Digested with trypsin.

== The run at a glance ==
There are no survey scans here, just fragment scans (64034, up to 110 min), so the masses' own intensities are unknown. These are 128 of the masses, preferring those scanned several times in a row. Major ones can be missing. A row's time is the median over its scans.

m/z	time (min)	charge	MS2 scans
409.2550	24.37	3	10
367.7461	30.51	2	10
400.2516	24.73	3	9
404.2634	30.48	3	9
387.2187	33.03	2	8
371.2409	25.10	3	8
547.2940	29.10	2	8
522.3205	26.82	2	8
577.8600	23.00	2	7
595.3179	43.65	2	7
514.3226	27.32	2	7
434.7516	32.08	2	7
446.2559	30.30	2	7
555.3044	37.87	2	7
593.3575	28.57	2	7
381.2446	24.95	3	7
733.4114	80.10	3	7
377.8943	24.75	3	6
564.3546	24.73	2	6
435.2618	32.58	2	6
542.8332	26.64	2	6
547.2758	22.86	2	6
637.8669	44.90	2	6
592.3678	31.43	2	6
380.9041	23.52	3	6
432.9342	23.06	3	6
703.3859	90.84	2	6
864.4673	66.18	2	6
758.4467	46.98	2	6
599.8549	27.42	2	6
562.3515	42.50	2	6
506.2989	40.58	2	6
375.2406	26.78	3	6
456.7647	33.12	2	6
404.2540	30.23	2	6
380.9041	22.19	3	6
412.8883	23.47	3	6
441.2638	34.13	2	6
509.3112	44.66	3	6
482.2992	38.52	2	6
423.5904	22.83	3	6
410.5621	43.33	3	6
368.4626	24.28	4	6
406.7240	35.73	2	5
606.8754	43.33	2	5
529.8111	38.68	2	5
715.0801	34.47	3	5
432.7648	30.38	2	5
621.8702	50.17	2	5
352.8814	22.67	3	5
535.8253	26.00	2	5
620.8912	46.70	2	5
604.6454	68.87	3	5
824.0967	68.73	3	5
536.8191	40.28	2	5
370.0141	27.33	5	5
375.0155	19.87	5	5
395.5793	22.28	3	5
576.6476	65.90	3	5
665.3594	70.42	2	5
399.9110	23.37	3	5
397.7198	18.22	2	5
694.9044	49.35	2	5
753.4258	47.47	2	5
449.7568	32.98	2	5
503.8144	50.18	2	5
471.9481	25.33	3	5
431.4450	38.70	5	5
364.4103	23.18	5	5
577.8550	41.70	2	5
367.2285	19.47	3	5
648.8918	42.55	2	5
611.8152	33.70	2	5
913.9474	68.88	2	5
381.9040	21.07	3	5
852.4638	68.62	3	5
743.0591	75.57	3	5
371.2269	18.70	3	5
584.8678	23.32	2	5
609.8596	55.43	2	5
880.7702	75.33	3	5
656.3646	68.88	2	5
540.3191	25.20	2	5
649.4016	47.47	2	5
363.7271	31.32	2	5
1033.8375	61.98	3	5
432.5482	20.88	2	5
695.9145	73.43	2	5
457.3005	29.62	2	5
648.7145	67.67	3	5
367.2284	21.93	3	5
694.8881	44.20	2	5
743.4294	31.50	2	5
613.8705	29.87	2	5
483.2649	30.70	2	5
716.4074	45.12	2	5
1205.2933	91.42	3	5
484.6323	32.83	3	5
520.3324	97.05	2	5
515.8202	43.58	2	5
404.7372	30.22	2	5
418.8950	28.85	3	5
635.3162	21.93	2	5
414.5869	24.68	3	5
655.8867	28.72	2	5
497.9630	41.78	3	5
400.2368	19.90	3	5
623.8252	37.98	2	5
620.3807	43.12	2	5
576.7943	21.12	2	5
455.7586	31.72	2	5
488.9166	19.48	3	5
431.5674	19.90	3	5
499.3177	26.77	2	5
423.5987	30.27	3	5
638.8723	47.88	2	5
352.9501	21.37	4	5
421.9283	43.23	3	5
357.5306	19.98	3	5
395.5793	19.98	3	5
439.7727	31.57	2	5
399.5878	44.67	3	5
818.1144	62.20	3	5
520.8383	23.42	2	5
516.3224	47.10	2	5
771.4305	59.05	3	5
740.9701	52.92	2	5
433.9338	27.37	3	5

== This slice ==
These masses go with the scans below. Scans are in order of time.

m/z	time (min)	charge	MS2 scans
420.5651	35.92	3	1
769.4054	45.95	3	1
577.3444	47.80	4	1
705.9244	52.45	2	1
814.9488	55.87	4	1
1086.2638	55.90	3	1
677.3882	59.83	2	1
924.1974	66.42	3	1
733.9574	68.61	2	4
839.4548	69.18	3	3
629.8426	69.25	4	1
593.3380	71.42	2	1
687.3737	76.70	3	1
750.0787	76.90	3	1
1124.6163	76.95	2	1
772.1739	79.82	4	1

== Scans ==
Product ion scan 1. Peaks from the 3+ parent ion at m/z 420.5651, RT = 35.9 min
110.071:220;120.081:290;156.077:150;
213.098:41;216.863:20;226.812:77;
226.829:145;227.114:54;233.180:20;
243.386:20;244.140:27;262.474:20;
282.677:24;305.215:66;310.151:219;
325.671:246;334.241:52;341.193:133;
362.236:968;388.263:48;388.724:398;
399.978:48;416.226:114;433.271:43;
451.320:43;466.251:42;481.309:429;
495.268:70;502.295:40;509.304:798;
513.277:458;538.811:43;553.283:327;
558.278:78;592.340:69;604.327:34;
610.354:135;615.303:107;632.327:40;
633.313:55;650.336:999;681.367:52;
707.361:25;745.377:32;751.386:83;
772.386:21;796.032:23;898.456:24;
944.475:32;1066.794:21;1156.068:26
What each peak is:
- y1, 156.077
- y2, 213.098
- y3, 310.151
- y4, 466.251
- y5, 553.283
- y6, 650.336
- y6 2+, 325.671
- y7, 751.386
- y8, 898.456
- b1, 362.236
- b2, 509.304
- b3, 610.354
- y6-H2O, 632.327
- y6-NH3, 633.313
- b3-H2O, 592.340
- a1, 334.241
- a2, 481.309
- int. SR, 244.140
- int. PSR, 341.193
- int. PSRPG, 495.268
- immonium H, 110.071
- immonium F, 120.081
- intact tag, 305.215
Hits:
* [+304.2071]-GFTPSRPGH: 99%

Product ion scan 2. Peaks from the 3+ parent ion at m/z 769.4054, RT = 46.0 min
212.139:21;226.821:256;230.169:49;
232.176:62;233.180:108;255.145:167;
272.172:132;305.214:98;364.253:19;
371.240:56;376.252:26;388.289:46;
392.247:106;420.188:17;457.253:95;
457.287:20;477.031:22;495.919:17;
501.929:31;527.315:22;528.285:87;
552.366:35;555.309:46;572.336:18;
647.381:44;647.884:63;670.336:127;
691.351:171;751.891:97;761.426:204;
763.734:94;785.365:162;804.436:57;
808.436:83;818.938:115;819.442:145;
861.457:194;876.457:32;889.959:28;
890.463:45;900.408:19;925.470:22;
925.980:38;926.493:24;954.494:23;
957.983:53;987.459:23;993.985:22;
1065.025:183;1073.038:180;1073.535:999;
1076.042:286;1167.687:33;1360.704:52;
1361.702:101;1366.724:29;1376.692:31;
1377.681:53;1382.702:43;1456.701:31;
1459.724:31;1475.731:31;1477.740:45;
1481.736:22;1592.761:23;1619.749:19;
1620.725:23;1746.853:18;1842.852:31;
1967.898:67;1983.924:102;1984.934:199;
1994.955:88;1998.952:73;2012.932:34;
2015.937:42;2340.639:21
What each peak is:
- y2, 272.172
- y4, 457.253
- y5, 528.285
- y6, 691.351
- y7, 804.436
- y8, 861.457
- y9 2+, 647.381
- y11 2+, 761.426
- y12 2+, 818.938
- y13 2+, 876.457
- y14 2+, 957.983
- b1, 392.247
- b2, 555.309
- b3, 670.336
- b4, 785.365
- b8 2+, 751.891
- b9 2+, 808.436
- b10 2+, 889.959
- y2-NH3, 255.145
- a1, 364.253
- a2, 527.315
- p-NH3 3+, 763.734
- int. YAGQ, 420.188
- intact tag, 305.214
- y9 2+ M+1, 647.884
- y12 2+ M+1, 819.442
- b10 2+ M+1, 890.463
Hits:
* [+304.2071]-SYDDNNK[+304.2071]GIYAGQPR: 99%

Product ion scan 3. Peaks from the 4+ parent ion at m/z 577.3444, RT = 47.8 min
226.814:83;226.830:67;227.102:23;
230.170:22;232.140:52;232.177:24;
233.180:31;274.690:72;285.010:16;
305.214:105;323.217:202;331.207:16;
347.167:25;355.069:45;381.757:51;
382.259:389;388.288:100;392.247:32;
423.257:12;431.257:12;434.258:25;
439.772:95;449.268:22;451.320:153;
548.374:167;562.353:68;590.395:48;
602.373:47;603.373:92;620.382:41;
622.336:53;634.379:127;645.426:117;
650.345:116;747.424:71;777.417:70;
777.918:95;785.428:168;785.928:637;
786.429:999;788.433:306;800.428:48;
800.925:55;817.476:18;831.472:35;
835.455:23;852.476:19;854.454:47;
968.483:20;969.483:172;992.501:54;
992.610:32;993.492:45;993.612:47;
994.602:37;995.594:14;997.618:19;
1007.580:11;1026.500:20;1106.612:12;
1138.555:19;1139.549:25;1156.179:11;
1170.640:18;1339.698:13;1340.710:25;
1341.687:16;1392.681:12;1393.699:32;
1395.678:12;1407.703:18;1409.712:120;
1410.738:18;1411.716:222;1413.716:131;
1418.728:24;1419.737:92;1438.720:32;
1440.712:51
What each peak is:
- y1, 451.320
- y2, 548.374
- y2 2+, 274.690
- y3, 645.426
- y3 2+, 323.217
- b1, 434.258
- b3, 622.336
- b5, 835.455
- b6 2+, 634.379
- b8 2+, 747.424
- b10 2+, 831.472
- intact tag, 305.214
Hits:
* [+304.2071]-ESTVNK[+304.2071]PEPAPPK[+304.2071]: 99%

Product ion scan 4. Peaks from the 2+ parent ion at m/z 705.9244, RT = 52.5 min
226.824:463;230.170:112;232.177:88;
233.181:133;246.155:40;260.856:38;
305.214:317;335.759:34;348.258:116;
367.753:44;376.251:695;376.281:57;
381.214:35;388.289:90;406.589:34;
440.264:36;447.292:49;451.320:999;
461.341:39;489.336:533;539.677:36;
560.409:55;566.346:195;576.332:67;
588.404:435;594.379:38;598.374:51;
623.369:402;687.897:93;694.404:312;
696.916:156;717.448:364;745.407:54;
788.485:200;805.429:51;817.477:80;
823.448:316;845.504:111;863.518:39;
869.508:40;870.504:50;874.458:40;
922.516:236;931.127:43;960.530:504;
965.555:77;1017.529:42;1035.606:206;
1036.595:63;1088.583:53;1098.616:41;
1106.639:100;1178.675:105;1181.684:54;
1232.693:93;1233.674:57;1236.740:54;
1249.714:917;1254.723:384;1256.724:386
What each peak is:
- y1, 451.320
- y2, 566.346
- y3, 623.369
- y4, 694.404
- y5, 823.448
- y6, 922.516
- y7, 1035.606
- b1, 376.251
- b2, 489.336
- b3, 588.404
- b4, 717.448
- b5, 788.485
- b6, 845.504
- b7, 960.530
- a1, 348.258
- a2, 461.341
- a3, 560.409
- p-H2O 2+, 696.916
- intact tag, 305.214
Hits:
* [+304.2071]-ALVEAGN[+0.9840]K[+304.2071]: 99%

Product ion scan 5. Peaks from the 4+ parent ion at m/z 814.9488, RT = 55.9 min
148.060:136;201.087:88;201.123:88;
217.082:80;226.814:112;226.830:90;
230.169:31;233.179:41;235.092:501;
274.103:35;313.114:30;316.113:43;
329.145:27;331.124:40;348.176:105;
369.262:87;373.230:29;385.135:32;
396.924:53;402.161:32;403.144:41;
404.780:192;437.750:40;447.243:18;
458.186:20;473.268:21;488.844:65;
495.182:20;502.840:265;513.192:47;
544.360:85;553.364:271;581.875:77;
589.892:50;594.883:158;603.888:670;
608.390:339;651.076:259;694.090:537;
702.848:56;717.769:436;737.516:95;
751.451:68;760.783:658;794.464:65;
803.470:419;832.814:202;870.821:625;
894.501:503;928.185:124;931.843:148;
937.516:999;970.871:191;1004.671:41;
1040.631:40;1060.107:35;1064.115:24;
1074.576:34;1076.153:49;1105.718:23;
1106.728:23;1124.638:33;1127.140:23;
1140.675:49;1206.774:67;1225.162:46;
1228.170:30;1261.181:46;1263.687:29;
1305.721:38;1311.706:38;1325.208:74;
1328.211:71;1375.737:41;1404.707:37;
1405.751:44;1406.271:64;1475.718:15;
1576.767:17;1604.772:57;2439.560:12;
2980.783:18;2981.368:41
What each peak is:
- y1, 148.060
- y2, 235.092
- y3, 348.176
- y4, 447.243
- b1, 737.516
- b1 2+, 369.262
- b2 2+, 404.780
- b4, 1004.671
- b4 2+, 502.840
- b5, 1105.718
- b5 2+, 553.364
- b6, 1206.774
- b6 2+, 603.888
- b9 3+, 608.390
- b10 3+, 651.076
- b11 2+, 1040.631
- b11 3+, 694.090
- b12 2+, 1076.153
- b12 3+, 717.769
- b13 2+, 1140.675
- b13 3+, 760.783
- b14 3+, 803.470
- b16 2+, 1305.721
- b16 3+, 870.821
- b17 3+, 894.501
- b18 3+, 937.516
- y2-H2O, 217.082
- b5-H2O 2+, 544.360
- b6-H2O 2+, 594.883
- int. EA, 201.087
- int. VT, 201.123
- int. SDA, 274.103
- int. QSD-H2O, 313.114
- int. DAE, 316.113
- int. QEA, 329.145
- int. QSD, 331.124
- int. QSDA, 402.161
- int. SDAE, 403.144
- int. QEAE, 458.186
- b5 M+1, 1106.728
Hits:
* [+304.2071]-K[+304.2071]APVTTPSK[+304.2071]QEAEQSDAEVISE: 99%

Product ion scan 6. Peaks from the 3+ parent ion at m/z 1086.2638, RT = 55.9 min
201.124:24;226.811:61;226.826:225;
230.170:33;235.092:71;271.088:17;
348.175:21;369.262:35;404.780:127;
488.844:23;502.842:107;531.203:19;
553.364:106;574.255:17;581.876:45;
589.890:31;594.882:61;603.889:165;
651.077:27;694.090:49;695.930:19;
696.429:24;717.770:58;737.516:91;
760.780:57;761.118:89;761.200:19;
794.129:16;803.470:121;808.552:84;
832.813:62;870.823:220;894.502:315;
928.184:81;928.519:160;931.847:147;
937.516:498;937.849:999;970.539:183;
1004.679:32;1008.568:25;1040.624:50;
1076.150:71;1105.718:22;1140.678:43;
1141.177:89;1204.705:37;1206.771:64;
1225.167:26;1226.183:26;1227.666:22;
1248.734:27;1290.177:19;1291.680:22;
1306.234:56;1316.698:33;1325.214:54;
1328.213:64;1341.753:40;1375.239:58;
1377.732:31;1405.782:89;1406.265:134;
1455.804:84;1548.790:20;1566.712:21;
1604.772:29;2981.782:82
Same neutral mass as scan 5, in a different charge state and at about the same time. Recurring here: that scan's b5 2+, b6, b6 2+, b11 2+, b12 2+, b13 2+, y2 and y3.
What each peak is:
- y2, 235.092
- y3, 348.175
- b1, 737.516
- b1 2+, 369.262
- b2, 808.552
- b2 2+, 404.780
- b4, 1004.679
- b4 2+, 502.842
- b5, 1105.718
- b5 2+, 553.364
- b6, 1206.771
- b6 2+, 603.889
- b8 2+, 695.930
- b11 2+, 1040.624
- b12 2+, 1076.150
- b13 2+, 1140.678
- b14 2+, 1204.705
- b18 2+, 1405.782
- b6-H2O 2+, 594.882
- b8 2+ M+1, 696.429
- b13 2+ M+1, 1141.177
Hits:
* [+304.2071]-K[+304.2071]APVTTPSK[+304.2071]QEAEQSDAEVISE: 99%

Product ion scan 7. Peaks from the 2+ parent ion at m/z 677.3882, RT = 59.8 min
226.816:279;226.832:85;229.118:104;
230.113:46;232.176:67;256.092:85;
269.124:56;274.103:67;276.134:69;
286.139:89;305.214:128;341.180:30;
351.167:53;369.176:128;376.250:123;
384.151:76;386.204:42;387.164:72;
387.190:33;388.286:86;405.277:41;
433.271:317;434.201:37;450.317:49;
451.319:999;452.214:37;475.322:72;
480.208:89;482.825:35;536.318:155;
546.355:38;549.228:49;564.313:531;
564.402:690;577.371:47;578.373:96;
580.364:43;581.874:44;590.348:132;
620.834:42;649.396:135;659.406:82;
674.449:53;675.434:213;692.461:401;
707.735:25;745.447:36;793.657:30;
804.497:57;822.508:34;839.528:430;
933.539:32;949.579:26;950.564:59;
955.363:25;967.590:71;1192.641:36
What each peak is:
- y1, 451.319
- y2, 564.402
- y3, 692.461
- y4, 839.528
- y5, 967.590
- b2, 229.118
- b3, 286.139
- b4, 387.190
- y3-H2O, 674.449
- y3-NH3, 675.434
- y4-NH3, 822.508
- y5-NH3, 950.564
- b4-H2O, 369.176
- int. TQ, 230.113
- int. DGT-H2O, 256.092
- int. DGT, 274.103
- int. QF, 276.134
- int. GTQF, 434.201
- intact tag, 305.214
Hits:
* LDGTQFQLK[+304.2071]: 99%

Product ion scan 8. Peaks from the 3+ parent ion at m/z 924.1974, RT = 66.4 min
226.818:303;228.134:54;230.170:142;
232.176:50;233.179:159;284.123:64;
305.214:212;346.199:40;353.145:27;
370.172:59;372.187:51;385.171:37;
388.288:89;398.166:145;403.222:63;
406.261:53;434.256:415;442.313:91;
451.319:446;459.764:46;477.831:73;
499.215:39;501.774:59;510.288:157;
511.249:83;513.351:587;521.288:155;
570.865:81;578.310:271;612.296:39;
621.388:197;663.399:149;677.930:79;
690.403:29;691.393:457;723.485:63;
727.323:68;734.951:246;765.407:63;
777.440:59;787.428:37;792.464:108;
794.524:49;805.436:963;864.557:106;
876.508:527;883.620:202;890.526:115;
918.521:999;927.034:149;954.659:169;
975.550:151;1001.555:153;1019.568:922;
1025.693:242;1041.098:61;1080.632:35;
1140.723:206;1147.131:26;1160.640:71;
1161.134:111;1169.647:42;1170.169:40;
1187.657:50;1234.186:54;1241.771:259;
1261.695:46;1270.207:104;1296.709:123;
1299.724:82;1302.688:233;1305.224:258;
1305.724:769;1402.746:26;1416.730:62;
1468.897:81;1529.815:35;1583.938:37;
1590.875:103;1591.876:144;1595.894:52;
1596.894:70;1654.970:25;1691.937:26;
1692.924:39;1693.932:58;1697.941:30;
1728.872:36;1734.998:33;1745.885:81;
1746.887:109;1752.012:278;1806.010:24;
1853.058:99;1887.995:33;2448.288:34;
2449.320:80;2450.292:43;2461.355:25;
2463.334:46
What each peak is:
- y1, 451.319
- y2, 883.620
- y2 2+, 442.313
- y3, 954.659
- y3 2+, 477.831
- y4, 1025.693
- y4 2+, 513.351
- y5, 1140.723
- y5 2+, 570.865
- y6, 1241.771
- y6 2+, 621.388
- y7 2+, 677.930
- y8, 1468.897
- y8 2+, 734.951
- y9 2+, 792.464
- y10, 1654.970
- y11, 1752.012
- y11 2+, 876.508
- y12, 1853.058
- y12 2+, 927.034
- b1, 434.256
- b2, 521.288
- b3, 578.310
- b4, 691.393
- b5, 805.436
- b6, 918.521
- b7, 1019.568
- b9, 1187.657
- b10, 1302.688
- b11, 1416.730
- b12, 1529.815
- b14, 1745.885
- b17 2+, 1160.640
- y11-NH3, 1734.998
- b5-H2O, 787.428
- b7-H2O, 1001.555
- b9-H2O, 1169.647
- b14-NH3, 1728.872
- a1, 406.261
- a4, 663.399
- a5, 777.440
- a6, 890.526
- int. LN, 228.134
- int. PAD, 284.123
- int. SGLN, 372.187
- int. TPAD, 385.171
- int. PADN, 398.166
- int. PADNL, 511.249
- int. PADNLT, 612.296
- intact tag, 305.214
- b17 2+ M+1, 1161.134
- b14 M+1, 1746.887
Hits:
* [+304.2071]-ESGLNITPADNLTDAAK[+304.2071]K[+304.2071]: 99%

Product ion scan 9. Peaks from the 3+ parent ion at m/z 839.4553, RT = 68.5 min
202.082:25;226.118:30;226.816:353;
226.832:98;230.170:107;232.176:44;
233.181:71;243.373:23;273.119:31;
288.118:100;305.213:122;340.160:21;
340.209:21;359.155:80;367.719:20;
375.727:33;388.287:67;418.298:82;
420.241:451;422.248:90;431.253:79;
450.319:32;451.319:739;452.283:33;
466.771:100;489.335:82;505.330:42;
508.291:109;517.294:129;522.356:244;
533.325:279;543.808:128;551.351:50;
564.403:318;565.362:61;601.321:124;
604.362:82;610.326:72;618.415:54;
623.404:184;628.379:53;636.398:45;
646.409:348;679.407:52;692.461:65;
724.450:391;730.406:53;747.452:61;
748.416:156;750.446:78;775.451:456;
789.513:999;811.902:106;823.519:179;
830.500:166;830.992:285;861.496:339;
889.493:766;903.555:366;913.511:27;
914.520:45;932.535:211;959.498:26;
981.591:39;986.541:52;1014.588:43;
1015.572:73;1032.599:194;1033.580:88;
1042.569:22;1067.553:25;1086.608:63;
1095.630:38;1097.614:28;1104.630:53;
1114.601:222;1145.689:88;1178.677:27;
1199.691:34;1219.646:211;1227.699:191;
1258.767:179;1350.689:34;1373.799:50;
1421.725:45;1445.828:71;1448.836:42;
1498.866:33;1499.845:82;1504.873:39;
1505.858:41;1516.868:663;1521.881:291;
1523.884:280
What each peak is:
- y1, 451.319
- y2, 522.356
- y3, 623.404
- y4, 724.450
- y5, 823.519
- y7, 981.591
- y8, 1095.630
- b1, 418.298
- b2, 489.335
- b3, 604.362
- b5, 748.416
- b6, 861.496
- b7, 932.535
- b8, 1033.580
- b9, 1104.630
- b10, 1219.646
- b11, 1350.689
- b12, 1421.725
- y2-NH3, 505.330
- b5-H2O, 730.406
- b7-H2O, 914.520
- b8-H2O, 1015.572
- b9-H2O, 1086.608
- int. ANS, 273.119
- int. TAD, 288.118
- int. ATAD, 359.155
- intact tag, 305.213
Hits:
* [+304.2071]-IADGSIATADMANSAVTTAK[+304.2071]: 99%

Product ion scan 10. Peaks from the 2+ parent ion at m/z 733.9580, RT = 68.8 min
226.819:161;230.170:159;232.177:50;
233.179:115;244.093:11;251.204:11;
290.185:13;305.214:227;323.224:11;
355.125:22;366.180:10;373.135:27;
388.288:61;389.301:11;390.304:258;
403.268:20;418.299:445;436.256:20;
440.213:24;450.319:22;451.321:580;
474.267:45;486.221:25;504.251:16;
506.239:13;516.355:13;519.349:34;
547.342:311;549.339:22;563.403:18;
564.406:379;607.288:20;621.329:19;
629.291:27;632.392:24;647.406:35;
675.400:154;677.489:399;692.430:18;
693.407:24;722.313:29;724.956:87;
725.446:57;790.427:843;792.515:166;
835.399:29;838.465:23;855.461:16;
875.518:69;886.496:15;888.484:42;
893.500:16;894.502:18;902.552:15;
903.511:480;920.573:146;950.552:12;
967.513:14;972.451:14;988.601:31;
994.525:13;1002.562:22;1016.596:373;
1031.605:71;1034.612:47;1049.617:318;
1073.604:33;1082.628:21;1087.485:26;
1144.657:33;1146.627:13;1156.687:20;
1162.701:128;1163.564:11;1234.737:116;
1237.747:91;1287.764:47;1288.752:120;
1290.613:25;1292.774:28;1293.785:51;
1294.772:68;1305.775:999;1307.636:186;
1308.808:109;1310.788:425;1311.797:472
What each peak is:
- y1, 451.321
- y2, 564.406
- y3, 677.489
- y4, 792.515
- y5, 920.573
- y6, 1049.617
- b1, 418.299
- b2, 547.342
- b3, 675.400
- b4, 790.427
- b5, 903.511
- b6, 1016.596
- y6-H2O, 1031.605
- a1, 390.304
- a2, 519.349
- a3, 647.406
- a5, 875.518
- a6, 988.601
- p-H2O 2+, 724.956
- p-NH3 2+, 725.446
- int. QD, 244.093
- int. EQD-H2O, 355.125
- int. EQD, 373.135
- int. EQDI, 486.221
- intact tag, 305.214
Hits:
* [+304.2071]-IEQDILK[+304.2071]: 95%

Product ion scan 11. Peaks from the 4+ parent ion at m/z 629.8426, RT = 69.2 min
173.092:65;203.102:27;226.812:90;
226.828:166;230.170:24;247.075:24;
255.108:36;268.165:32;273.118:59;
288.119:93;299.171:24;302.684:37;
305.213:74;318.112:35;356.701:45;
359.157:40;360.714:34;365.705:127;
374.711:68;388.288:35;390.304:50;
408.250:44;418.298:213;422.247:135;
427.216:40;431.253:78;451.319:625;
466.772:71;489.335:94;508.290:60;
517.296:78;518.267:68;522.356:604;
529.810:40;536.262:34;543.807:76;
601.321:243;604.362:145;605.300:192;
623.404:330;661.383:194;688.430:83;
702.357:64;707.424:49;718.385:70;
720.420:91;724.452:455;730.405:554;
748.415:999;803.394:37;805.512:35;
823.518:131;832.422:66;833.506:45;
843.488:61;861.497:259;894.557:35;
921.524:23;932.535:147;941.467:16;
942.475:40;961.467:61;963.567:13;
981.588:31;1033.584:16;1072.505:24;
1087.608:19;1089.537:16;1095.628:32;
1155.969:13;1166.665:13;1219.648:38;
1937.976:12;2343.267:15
The same neutral mass as scan 9, at another charge. Recurring here: scan 9's b10, y1, y2, y3, y4, y5, y7 and y8.
What each peak is:
- y1, 451.319
- y2, 522.356
- y3, 623.404
- y4, 724.452
- y5, 823.518
- y6, 894.557
- y7, 981.588
- y8, 1095.628
- y9, 1166.665
- b1, 418.298
- b2, 489.335
- b3, 604.362
- b4, 661.383
- b5, 748.415
- b6, 861.497
- b7, 932.535
- b8, 1033.584
- b10, 1219.648
- y4-NH3, 707.424
- y5-H2O, 805.512
- b5-H2O, 730.405
- b6-H2O, 843.488
- a1, 390.304
- a5, 720.420
- a6, 833.506
- int. AT, 173.092
- int. TT, 203.102
- int. DM, 247.075
- int. ANS-H2O, 255.108
- int. ANS, 273.118
- int. TAD, 288.119
- int. ADM, 318.112
- int. ATAD, 359.157
- intact tag, 305.213
Hits:
* [+304.2071]-IADGSIATADMANSAVTTAK[+304.2071]: 99%

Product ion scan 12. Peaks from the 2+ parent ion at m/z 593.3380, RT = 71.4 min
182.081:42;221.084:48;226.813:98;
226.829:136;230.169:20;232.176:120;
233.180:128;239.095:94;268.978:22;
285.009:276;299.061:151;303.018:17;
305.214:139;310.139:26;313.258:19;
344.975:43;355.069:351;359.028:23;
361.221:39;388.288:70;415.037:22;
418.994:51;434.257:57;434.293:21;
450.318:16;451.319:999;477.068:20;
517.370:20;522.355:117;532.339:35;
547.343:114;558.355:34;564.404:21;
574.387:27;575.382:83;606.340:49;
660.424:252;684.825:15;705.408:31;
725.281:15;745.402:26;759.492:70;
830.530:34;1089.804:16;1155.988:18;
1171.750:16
What each peak is:
- y1, 182.081
- b1, 434.257
- b2, 547.343
- b3, 660.424
- b4, 759.492
- b5, 830.530
- intact tag, 305.214
Hits:
* [+304.2071]-ELIVASSY: 80%

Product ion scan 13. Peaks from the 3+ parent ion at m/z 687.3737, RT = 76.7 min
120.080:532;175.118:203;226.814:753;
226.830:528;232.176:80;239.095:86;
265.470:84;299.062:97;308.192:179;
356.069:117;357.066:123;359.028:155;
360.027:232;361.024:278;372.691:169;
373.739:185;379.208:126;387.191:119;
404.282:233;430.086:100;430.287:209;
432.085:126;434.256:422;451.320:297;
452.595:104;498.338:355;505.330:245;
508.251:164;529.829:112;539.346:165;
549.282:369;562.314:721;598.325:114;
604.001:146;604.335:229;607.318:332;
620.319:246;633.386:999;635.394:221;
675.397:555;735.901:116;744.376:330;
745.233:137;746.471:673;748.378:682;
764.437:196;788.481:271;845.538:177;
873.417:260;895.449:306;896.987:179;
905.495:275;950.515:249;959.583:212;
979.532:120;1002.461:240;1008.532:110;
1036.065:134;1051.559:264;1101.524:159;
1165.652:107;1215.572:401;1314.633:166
What each peak is:
- y1, 175.118
- y3, 379.208
- y4, 508.251
- y5, 607.318
- y6, 744.376
- y6 2+, 372.691
- y7, 873.417
- y8, 1002.461
- y9, 1101.524
- y10, 1215.572
- y11, 1314.633
- b1, 404.282
- b2, 505.330
- b3, 633.386
- b4, 746.471
- b5, 845.538
- b6, 959.583
- immonium F, 120.080
Hits:
* [+304.2071]-VTQLVNVEEHVEGFR: 99%
Probably mixed in: [+304.2071]-EDAQFITWEHPLIR/3 at m/z 687.04, with y4 498.338, b2 549.282, b3 620.319, y5 635.394, b4 748.378, y6 764.437, b5 895.449, y7 950.515, b6 1008.532, y8 1051.559

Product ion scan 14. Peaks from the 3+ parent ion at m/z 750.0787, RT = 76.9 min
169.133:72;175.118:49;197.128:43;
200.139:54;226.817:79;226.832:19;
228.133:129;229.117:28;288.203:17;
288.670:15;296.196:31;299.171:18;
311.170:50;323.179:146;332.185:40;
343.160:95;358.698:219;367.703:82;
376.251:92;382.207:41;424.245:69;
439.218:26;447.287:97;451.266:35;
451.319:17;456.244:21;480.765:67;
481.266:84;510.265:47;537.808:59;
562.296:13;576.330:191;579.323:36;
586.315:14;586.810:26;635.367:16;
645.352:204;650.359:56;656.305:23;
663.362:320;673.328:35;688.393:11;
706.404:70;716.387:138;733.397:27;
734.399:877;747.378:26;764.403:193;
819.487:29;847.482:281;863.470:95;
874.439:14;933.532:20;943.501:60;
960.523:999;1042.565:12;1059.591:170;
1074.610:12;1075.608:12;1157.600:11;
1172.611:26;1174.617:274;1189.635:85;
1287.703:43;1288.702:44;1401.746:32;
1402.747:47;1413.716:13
What each peak is:
- y1, 175.118
- y2, 288.203
- y3, 451.266
- y4, 579.323
- y5, 650.359
- y6, 764.403
- y7, 863.470
- y8, 960.523
- y8 2+, 480.765
- y9, 1059.591
- y10, 1174.617
- y11, 1287.703
- y12, 1401.746
- b1, 376.251
- b2, 447.287
- b3, 576.330
- b4, 663.362
- b5, 734.399
- b6, 847.482
- b8, 1074.610
- b9, 1189.635
- b10, 1288.702
- y4-NH3, 562.296
- y6-NH3, 747.378
- y9-NH3, 1042.565
- y10-NH3, 1157.600
- b4-H2O, 645.352
- b5-H2O, 716.387
- b9-NH3, 1172.611
- a4, 635.367
- a5, 706.404
- a6, 819.487
- int. VP-CO, 169.133
- int. VP, 197.128
- int. LN-CO, 200.139
- int. LN, 228.133
- int. ID, 229.117
- int. VPV, 296.196
- int. ALN, 299.171
- int. PVN, 311.170
- int. NID, 343.160
- int. PVNA, 382.207
- int. LNID, 456.244
- int. PVNAQ, 510.265
- int. PVNAQY, 673.328
- b8 M+1, 1075.608
- y12 M+1, 1402.747
Hits:
* [+304.2071]-AAESALNIDVPVNAQYIR: 99%

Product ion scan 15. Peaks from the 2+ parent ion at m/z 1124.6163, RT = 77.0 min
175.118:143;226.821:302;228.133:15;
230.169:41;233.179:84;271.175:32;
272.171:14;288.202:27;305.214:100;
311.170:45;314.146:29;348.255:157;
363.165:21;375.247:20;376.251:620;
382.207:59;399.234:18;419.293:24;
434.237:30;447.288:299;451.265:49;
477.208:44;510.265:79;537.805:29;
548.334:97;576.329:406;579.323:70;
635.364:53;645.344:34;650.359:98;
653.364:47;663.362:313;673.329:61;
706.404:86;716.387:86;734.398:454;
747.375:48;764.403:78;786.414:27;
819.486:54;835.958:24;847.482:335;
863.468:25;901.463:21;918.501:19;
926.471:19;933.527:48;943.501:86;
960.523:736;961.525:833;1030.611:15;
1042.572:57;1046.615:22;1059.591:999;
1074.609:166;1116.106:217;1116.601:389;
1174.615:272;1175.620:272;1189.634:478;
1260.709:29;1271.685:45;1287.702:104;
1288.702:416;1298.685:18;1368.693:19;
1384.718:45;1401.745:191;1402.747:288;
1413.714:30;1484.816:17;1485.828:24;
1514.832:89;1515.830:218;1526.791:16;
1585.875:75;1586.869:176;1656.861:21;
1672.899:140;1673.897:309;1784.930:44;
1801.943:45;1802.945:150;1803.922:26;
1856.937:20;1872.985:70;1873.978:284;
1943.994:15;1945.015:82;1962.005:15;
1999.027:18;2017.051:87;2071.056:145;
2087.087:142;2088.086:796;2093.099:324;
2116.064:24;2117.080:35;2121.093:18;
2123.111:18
Same neutral mass as scan 14, in a different charge state and at about the same time. Shared peaks include scan 14's y5, y6, y7, y8, y9, y10, y11 and y12.
What each peak is:
- y1, 175.118
- y2, 288.202
- y3, 451.265
- y4, 579.323
- y5, 650.359
- y6, 764.403
- y7, 863.468
- y8, 960.523
- y9, 1059.591
- y10, 1174.615
- y11, 1287.702
- y12, 1401.745
- y13, 1514.832
- y14, 1585.875
- y15, 1672.899
- y16, 1801.943
- y17, 1872.985
- b1, 376.251
- b2, 447.288
- b3, 576.329
- b4, 663.362
- b5, 734.398
- b6, 847.482
- b7, 961.525
- b8, 1074.609
- b9, 1189.634
- b10, 1288.702
- b12, 1484.816
- y2-NH3, 271.175
- y3-NH3, 434.237
- y6-NH3, 747.375
- y9-NH3, 1042.572
- y12-NH3, 1384.718
- b4-H2O, 645.344
- b5-H2O, 716.387
- b10-NH3, 1271.685
- b16-NH3, 1943.994
- a1, 348.255
- a2, 419.293
- a3, 548.334
- a4, 635.364
- a5, 706.404
- a6, 819.486
- a7, 933.527
- a8, 1046.615
- a10, 1260.709
- p-NH3 2+, 1116.106
- int. LN, 228.133
- int. PVN, 311.170
- int. NAQ, 314.146
- int. AQY, 363.165
- int. PVNA, 382.207
- int. NAQY, 477.208
- int. PVNAQ, 510.265
- int. PVNAQY, 673.329
- intact tag, 305.214
- p-NH3 2+ M+1, 1116.601
- y10 M+1, 1175.620
- y12 M+1, 1402.747
- b12 M+1, 1485.828
Hits:
* [+304.2071]-AAESALNIDVPVNAQYIR: 99%

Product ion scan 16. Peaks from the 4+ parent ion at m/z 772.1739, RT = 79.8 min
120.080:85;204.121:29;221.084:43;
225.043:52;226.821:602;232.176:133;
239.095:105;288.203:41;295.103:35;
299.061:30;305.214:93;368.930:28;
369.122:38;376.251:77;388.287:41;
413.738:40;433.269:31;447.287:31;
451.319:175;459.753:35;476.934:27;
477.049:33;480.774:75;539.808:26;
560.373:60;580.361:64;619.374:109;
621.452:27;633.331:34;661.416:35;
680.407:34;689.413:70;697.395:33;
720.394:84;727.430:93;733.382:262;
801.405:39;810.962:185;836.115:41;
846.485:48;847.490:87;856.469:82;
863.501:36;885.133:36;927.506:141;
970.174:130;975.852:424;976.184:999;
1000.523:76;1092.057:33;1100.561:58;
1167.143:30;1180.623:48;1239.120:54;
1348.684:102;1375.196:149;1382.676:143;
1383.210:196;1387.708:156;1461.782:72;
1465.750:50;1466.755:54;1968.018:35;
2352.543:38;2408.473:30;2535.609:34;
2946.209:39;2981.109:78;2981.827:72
What each peak is:
- y1, 451.319
- y2, 580.361
- y3, 727.430
- y4, 856.469
- y5, 927.506
- y6 2+, 680.407
- y8 2+, 810.962
- b1, 376.251
- b2, 447.287
- b3, 560.373
- b4, 689.413
- b6 2+, 480.774
- b11, 1465.750
- b11 2+, 733.382
- b14 3+, 720.394
- b17 3+, 836.115
- a4, 661.416
- immonium F, 120.080
- intact tag, 305.214
- b11 M+1, 1466.755
Hits:
* [+304.2071]-AAIERDFGSVDNFK[+304.2071]AEFEK[+304.2071]: 99%

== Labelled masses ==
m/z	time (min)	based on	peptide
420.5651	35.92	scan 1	[+304.2071]-GFTPSRPGH
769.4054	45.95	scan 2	[+304.2071]-SYDDNNK[+304.2071]GIYAGQPR
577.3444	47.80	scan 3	[+304.2071]-ESTVNK[+304.2071]PEPAPPK[+304.2071]
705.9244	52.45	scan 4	[+304.2071]-ALVEAGN[+0.9840]K[+304.2071]
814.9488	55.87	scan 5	[+304.2071]-K[+304.2071]APVTTPSK[+304.2071]QEAEQSDAEVISE
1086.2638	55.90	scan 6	[+304.2071]-K[+304.2071]APVTTPSK[+304.2071]QEAEQSDAEVISE
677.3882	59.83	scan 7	LDGTQFQLK[+304.2071]
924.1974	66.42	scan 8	[+304.2071]-ESGLNITPADNLTDAAK[+304.2071]K[+304.2071]
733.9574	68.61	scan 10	[+304.2071]-IEQDILK[+304.2071]
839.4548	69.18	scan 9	[+304.2071]-IADGSIATADMANSAVTTAK[+304.2071]
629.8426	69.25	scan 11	[+304.2071]-IADGSIATADMANSAVTTAK[+304.2071]
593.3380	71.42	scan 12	[+304.2071]-ELIVASSY (uncertain)
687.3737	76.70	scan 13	[+304.2071]-VTQLVNVEEHVEGFR
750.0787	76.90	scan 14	[+304.2071]-AAESALNIDVPVNAQYIR
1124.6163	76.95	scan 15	[+304.2071]-AAESALNIDVPVNAQYIR
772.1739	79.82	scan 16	[+304.2071]-AAIERDFGSVDNFK[+304.2071]AEFEK[+304.2071]